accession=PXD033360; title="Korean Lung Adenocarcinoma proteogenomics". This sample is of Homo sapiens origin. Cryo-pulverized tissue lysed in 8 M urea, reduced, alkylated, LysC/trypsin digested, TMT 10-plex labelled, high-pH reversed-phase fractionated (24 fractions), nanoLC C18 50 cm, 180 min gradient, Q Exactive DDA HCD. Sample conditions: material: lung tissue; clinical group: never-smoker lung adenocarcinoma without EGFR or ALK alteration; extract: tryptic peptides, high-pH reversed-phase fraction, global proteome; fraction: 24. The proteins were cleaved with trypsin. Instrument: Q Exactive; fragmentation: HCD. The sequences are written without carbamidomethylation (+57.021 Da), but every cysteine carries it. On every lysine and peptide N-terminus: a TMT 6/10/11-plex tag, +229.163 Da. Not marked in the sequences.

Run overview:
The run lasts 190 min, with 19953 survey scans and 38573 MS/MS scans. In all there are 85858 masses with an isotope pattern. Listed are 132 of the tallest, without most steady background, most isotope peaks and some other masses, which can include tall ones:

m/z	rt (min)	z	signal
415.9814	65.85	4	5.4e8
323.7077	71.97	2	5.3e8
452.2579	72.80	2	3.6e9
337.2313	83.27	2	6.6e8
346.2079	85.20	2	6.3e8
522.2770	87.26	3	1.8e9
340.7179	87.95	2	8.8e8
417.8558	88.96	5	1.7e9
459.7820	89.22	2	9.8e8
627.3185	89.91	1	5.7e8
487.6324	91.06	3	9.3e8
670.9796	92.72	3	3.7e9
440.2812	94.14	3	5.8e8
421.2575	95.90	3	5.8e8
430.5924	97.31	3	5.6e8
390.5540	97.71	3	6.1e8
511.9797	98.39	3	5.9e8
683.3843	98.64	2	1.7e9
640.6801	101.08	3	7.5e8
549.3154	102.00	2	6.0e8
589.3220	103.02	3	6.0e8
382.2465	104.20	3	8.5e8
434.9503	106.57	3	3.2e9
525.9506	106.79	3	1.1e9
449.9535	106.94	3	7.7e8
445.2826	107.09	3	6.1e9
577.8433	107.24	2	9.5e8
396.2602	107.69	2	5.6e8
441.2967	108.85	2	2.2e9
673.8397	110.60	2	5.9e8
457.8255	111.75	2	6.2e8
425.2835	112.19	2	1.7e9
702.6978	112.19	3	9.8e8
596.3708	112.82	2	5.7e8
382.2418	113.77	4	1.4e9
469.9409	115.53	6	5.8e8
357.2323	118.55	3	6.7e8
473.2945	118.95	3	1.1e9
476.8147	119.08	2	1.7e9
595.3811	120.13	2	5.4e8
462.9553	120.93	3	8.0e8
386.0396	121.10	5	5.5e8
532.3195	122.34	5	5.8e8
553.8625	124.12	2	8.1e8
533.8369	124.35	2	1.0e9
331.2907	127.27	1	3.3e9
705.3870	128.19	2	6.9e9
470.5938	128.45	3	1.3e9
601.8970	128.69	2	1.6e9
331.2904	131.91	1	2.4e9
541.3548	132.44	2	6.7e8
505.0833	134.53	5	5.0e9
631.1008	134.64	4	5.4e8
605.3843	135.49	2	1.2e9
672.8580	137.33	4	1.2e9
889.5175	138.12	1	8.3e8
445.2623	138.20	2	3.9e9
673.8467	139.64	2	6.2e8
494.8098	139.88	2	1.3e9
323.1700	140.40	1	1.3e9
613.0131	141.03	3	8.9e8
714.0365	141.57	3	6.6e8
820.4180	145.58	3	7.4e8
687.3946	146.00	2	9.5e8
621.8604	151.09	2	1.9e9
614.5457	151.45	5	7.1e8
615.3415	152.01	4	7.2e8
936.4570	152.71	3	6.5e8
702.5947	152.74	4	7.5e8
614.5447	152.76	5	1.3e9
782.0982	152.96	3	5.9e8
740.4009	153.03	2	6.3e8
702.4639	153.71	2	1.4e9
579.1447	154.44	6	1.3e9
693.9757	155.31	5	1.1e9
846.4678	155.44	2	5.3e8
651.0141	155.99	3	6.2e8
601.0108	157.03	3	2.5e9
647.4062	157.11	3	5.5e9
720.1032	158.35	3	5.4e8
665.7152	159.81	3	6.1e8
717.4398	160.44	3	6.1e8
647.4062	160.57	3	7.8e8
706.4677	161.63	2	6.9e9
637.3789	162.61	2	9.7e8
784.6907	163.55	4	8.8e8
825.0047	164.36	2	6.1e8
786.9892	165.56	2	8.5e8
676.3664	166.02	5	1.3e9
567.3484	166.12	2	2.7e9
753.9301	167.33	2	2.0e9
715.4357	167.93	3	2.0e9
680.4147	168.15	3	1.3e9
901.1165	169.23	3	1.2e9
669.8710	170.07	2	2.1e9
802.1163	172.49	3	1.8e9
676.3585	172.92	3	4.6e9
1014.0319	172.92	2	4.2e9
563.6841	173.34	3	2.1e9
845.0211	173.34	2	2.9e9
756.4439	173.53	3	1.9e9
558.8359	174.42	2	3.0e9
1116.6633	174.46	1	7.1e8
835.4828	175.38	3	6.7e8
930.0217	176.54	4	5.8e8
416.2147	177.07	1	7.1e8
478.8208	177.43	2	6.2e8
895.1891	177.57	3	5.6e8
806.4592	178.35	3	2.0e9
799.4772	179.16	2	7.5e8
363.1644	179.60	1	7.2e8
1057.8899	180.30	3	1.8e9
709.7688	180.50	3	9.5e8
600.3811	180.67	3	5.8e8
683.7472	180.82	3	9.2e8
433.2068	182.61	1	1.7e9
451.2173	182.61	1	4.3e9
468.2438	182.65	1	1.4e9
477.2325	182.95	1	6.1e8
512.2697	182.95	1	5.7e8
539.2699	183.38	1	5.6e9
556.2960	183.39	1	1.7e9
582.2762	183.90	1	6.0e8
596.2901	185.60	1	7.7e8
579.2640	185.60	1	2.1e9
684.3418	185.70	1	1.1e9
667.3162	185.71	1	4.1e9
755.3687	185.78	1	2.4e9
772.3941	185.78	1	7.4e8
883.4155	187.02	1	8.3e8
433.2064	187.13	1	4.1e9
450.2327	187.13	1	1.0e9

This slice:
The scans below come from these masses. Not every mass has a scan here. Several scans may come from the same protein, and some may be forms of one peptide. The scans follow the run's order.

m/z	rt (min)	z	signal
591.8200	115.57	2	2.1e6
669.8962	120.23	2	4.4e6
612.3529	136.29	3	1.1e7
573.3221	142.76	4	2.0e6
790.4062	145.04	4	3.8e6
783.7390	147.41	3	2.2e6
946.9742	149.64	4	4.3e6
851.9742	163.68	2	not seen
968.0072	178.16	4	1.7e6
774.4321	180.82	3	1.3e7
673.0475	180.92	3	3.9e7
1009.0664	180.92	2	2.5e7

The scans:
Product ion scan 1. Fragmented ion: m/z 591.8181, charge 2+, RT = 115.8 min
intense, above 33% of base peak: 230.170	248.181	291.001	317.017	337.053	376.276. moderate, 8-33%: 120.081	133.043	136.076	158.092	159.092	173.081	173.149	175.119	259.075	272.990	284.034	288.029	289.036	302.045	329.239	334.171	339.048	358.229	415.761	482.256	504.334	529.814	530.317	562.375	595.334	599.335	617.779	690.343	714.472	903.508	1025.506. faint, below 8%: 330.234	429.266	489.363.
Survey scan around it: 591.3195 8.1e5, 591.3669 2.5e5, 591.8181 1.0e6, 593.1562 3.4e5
Interpreted peaks: tag ion (230.170), y1+ (175.119), b3+ (530.317), Imm-F (120.081), b1+ (358.229), b4+ (690.343), y1-NH3+ (158.092), Imm-C(cam) (133.043), b2+ (429.266), a1+ (330.234)
Putative peptide: QATCFLGR with an M+1 precursor (99%)
From: Follistatin-related protein 3 (FSTL3, O95633)

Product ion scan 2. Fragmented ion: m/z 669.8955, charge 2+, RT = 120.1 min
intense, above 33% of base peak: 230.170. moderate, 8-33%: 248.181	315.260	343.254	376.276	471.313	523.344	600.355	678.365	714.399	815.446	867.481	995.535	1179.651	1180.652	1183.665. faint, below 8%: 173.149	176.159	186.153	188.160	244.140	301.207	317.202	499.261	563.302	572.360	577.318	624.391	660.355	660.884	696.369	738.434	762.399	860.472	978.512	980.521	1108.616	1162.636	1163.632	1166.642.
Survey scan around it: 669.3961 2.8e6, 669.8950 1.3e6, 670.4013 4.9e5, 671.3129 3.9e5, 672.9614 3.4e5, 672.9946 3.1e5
Interpreted peaks: tag ion (230.170), y1+ (376.276), b1+ (343.254), a1+ (315.260), b2+ (471.313), b3+ (600.355), y6+ (995.535), b4+ (714.399), y2+ (523.344), b5+ (815.446), y5+ (867.481), y4+ (738.434), prec-NH3++ (660.884), y3+ (624.391), y6-NH3+ (978.512), a3+ (572.360)
Putative peptide: IQENTFK with an M+1 precursor (99%)
From: Macrophage scavenger receptor types I and II (MSR1, P21757)

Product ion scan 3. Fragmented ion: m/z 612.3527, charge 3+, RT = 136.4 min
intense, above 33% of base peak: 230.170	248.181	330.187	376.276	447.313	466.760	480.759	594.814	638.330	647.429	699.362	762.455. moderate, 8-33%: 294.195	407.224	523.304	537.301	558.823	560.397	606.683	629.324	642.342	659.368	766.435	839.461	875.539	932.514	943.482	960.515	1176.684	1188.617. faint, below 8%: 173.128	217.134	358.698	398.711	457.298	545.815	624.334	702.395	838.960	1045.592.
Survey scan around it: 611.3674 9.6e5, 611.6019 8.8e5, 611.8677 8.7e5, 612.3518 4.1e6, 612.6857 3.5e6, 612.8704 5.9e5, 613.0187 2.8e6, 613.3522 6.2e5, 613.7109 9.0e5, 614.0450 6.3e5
Interpreted peaks: y2+ (447.313), b9++ (594.814), b4++ (330.187), y1+ (376.276), tag ion (230.170), y4+ (647.429), y5+ (762.455), b5-NH3+ (699.362), b10++ (638.330), b7++ (480.759), y3+ (560.397), b4+ (659.368), b6++ (407.224), a7+ (932.514), b7-NH3+ (943.482), b10-H2O++ (629.324), b8++ (537.301), b4-NH3+ (642.342), b7+ (960.515), y6+ (875.539), b9+ (1188.617), prec-NH3+++ (606.683), y9+ (1176.684), b5++ (358.698), b6-NH3++ (398.711)
Putative peptide: TRGDGPFLDSLAK (99%)
From: Arpin (ARPIN, Q7Z6K5)

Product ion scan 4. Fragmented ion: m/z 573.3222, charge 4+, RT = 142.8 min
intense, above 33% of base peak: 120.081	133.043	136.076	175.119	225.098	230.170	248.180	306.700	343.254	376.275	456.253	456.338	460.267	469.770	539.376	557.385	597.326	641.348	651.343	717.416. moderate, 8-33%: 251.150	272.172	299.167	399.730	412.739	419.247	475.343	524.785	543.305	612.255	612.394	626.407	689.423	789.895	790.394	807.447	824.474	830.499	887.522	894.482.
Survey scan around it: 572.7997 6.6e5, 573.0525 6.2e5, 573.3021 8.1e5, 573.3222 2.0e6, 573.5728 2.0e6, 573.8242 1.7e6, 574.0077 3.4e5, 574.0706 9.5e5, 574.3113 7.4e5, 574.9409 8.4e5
Interpreted peaks: tag ion (230.170), b4+ (717.416), b2+ (456.338), b3+ (557.385), b1+ (343.254), y5++ (306.700), y1+ (175.119), y8++ (456.253), Imm-C(cam) (133.043), b3-H2O+ (539.376), int HS (225.098), y7+ (824.474), y5+ (612.394), y9++ (524.785), b6+ (887.522), y7-NH3+ (807.447), a4+ (689.423), y7++ (412.739), y2+ (272.172), y8-NH3+ (894.482), b5+ (830.499), int LH (251.150)
Putative peptide: LLTCLGQNLHSPDLARPR (99%)
From: Microtubule-associated serine/threonine-protein kinase 4 (MAST4, O15021)

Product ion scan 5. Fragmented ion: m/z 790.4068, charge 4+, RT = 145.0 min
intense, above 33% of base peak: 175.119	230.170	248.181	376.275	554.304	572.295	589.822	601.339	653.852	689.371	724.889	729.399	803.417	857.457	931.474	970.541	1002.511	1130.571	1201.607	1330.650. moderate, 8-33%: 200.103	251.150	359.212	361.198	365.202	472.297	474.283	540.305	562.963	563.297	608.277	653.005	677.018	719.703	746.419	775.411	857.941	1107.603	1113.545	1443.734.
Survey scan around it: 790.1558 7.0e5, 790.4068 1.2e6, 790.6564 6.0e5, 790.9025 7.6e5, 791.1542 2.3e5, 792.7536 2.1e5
Interpreted peaks: y5+ (689.371), b9++ (653.852), b5+ (857.457), y8+ (1002.511), b3+ (601.339), b13+++ (572.295), b6+ (970.541), b7++ (554.304), b11++ (724.889), y10+ (1201.607), y11+ (1330.650), b4+ (729.399), y7+ (931.474), y9+ (1130.571), tag ion (230.170), y6+ (803.417), y1+ (175.119), b8++ (589.822), b2+ (472.297), b15+++ (653.005), b13++ (857.941), y12+ (1443.734), b1+ (359.212), y9-NH3+ (1113.545), y2+ (361.198), y3+ (474.283), b7+ (1107.603), int LH (251.150), int AQ (200.103)
Putative peptide: ELEQQLHAQAAEHLEAQAQNSQLWR with an M+1 precursor (99%)
From: EF-hand calcium-binding domain-containing protein 4A (CRACR2B, Q8N4Y2)

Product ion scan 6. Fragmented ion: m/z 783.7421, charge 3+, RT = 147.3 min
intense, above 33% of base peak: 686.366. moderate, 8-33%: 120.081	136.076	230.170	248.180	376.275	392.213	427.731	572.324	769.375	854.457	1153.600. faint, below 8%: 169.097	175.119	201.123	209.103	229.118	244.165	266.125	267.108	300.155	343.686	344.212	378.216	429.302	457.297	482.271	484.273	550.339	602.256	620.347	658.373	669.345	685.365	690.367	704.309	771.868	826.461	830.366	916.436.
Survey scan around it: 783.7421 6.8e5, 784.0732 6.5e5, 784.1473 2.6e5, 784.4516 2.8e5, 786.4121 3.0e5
Interpreted peaks: b4+ (686.366), b3+ (572.324), tag ion (230.170), b6+ (854.457), Imm-Y (136.076), b9+ (1153.600), b1+ (344.212), b2+ (457.297), int HA (209.103), int HQ (266.125), int ID-CO (201.123), a6+ (826.461), int LAD (300.155), a4+ (658.373), int PA (169.097), y4+ (482.271), int EH (267.108), a2+ (429.302), b4-NH3+ (669.345), int ID (229.118), y6+ (690.367)
Putative peptide: NIDNPALADIYTEHAHQVV (90%)
From: WD repeat-containing protein 1 (WDR1, O75083)

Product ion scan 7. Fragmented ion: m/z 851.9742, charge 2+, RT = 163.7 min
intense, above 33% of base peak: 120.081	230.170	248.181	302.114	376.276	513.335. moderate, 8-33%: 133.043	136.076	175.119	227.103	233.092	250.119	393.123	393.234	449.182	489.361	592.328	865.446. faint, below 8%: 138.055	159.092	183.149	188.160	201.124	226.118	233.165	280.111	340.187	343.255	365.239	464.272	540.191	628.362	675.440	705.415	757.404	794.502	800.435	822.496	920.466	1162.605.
Interpreted peaks: tag ion (230.170), y1+ (376.276), Imm-C(cam) (133.043), Imm-Y (136.076), b3+ (592.328), b1+ (393.234), b5+ (865.446), y2+ (489.361), b2+ (464.272), a1+ (365.239), Imm-W (159.092), y3+ (675.440), b4+ (705.415)
Putative peptide: YAQICYWIK (99%)
From: Serine protease 23 (PRSS23, O95084)

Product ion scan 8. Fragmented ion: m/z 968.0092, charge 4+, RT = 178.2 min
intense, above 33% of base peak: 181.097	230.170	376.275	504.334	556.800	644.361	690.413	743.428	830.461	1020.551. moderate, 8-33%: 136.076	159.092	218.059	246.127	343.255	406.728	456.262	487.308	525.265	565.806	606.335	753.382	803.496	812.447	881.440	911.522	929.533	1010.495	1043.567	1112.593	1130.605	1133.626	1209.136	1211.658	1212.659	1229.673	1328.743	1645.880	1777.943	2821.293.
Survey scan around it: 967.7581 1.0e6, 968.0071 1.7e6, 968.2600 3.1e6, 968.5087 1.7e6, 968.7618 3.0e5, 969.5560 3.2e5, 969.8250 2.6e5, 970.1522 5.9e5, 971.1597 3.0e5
Interpreted peaks: y3+ (690.413), y2+ (504.334), y1+ (376.275), y6+ (1020.551), tag ion (230.170), b5+ (830.461), b4+ (743.428), b3+ (644.361), b8-H2O+ (1112.593), y4+ (803.496), b8+ (1130.605), b6+ (929.533), b5-H2O+ (812.447), b1+ (343.255), y2-NH3+ (487.308), b10+ (1328.743), y7+ (1133.626), Imm-W (159.092), b9+ (1229.673), b7+ (1043.567), int GC (218.059), b6-H2O+ (911.522), b13-H2O+ (1645.880), b9-H2O+ M+1 (1212.659), b9-H2O+ (1211.658)
Putative peptide: IWDVSVNSVVSTFPM(ox)GSTVLDQQLGCLWQK (99%)
From: WD repeat-containing protein 1 (WDR1, O75083)

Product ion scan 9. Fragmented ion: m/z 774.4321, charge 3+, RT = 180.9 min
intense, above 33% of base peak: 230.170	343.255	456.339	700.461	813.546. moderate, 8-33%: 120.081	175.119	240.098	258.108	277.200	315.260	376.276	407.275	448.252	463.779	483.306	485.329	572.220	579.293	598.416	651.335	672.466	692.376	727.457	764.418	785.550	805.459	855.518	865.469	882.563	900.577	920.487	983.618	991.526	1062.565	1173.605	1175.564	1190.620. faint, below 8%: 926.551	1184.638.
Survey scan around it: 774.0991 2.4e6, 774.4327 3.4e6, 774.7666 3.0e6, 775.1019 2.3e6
Interpreted peaks: tag ion (230.170), b4+ (598.416), y1+ (376.276), b3+ (485.329), y4+ (764.418), b5+ (727.457), y3+ (651.335), b6+ (855.518), Imm-F (120.081), b9+ (1184.638), b7+ (926.551)
Putative peptide: AAILEQAEELFLLCDK (99%)
From: EF-hand calcium-binding domain-containing protein 4A (CRACR2B, Q8N4Y2)
Probably co-isolated: ILPFLSTEQAADILMTTAR [z=3] - y1+ (175.119), y4+ (448.252), b2+ (456.339), y5+ (579.293), y6+ (692.376), b4+ (700.461), y7+ (805.459), b5+ (813.546), b6+ (900.577), y8+ (920.487), y9+ (991.526), y10+ (1062.565), y11+ (1190.620)

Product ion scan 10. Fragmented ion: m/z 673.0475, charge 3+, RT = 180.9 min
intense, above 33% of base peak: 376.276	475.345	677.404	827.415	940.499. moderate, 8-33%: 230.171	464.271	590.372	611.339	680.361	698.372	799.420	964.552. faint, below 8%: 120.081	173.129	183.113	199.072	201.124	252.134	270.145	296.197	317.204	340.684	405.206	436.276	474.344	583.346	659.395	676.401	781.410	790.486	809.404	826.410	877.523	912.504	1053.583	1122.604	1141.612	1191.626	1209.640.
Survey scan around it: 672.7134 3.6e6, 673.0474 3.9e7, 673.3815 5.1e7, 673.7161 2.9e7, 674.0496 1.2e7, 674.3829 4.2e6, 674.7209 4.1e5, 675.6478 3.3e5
Interpreted peaks: b5+ (827.415), y4+ (677.404), y2+ (475.345), b6+ (940.499), y1+ (376.276), y3+ (590.372), a5+ (799.420), b3+ (611.339), tag ion (230.171), b4+ (698.372), b4-H2O+ (680.361), b2+ (464.271), y7+ (964.552), b5-H2O+ (809.404), y5+ (790.486), a6+ (912.504), b7+ (1053.583), y6+ (877.523), int IS-CO (173.129), int IS (201.124), b9-H2O+ (1209.640), b1+ (317.204), a3+ (583.346), a2+ (436.276), y4-H2O+ (659.395), b8-H2O+ (1122.604), Imm-F (120.081), int IS-H2O (183.113)
Putative peptide: SFFSEIISSISDVK (99%)
From: Serine/threonine-protein phosphatase 2A 55 kDa regulatory subunit B alpha isoform (PPP2R2A, P63151) (or a close relative)

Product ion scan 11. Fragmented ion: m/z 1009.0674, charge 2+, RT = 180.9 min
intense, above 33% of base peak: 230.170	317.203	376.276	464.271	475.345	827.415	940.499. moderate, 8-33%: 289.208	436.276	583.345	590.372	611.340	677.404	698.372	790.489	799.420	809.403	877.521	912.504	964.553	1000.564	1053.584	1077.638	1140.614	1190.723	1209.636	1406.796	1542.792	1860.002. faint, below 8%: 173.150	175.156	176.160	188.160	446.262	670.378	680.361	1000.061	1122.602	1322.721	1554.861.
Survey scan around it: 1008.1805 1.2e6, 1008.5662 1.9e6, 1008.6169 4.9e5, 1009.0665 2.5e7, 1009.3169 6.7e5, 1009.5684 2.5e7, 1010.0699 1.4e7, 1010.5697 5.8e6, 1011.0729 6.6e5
Same neutral mass as scan 10, in a different charge state and at about the same time. The peaks in common include scan 10's b7+, y1+, y2+, y3+, y4+, y5+, y6+ and y7+.
Interpreted peaks: y2+ (475.345), b5+ (827.415), tag ion (230.170), y1+ (376.276), b6+ (940.499), b1+ (317.203), b2+ (464.271), y7+ (964.553), y4+ (677.404), b3+ (611.340), b7+ (1053.584), b4+ (698.372), a5+ (799.420), y8+ (1077.638), a3+ (583.345), a2+ (436.276), a1+ (289.208), y6+ (877.521), b12+ (1542.792), y3+ (590.372), y5+ (790.489), b9-H2O+ (1209.636), a6+ (912.504), b8+ (1140.614), y9+ (1190.723), b5-H2O+ (809.403), prec-NH3++ (1000.564), y11+ (1406.796), a4+ (670.378), b10-H2O+ (1322.721), prec-H2O++ (1000.061), b8-H2O+ (1122.602), b2-H2O+ (446.262), b4-H2O+ (680.361)
Putative peptide: SFFSEIISSISDVK (99%)
From: Serine/threonine-protein phosphatase 2A 55 kDa regulatory subunit B alpha isoform (PPP2R2A, P63151) (or a close relative)

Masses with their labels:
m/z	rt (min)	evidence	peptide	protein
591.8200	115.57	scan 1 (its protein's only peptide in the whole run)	QATCFLGR with an M+1 precursor	FSTL3 (rests on one peptide)
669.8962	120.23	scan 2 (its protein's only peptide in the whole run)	IQENTFK with an M+1 precursor	MSR1 (rests on one peptide)
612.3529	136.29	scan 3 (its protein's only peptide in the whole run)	TRGDGPFLDSLAK	ARPIN (rests on one peptide)
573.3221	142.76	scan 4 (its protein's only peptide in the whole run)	LLTCLGQNLHSPDLARPR	MAST4 (rests on one peptide)
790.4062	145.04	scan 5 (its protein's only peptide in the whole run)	ELEQQLHAQAAEHLEAQAQNSQLWR with an M+1 precursor	CRACR2B (rests on one peptide)
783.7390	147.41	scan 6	NIDNPALADIYTEHAHQVV	WDR1
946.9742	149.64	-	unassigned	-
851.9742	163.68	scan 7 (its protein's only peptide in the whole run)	YAQICYWIK	PRSS23 (rests on one peptide)
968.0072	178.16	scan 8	IWDVSVNSVVSTFPM(ox)GSTVLDQQLGCLWQK	WDR1
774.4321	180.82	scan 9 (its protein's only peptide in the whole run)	AAILEQAEELFLLCDK	CRACR2B (rests on one peptide)
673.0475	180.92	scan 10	SFFSEIISSISDVK	PPP2R2A (or a close relative)
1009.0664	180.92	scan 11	SFFSEIISSISDVK	PPP2R2A (or a close relative)

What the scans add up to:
- Scans 5 and 9: 2 peptides of EF-hand calcium-binding domain-containing protein 4A (CRACR2B, Q8N4Y2). These scans cover residues 28-43 and 262-286 of its 399 residues.
- Scans 6 and 8: 2 peptides of WD repeat-containing protein 1 (WDR1, O75083). These scans cover residues 44-62 and 260-289 of its 606 residues.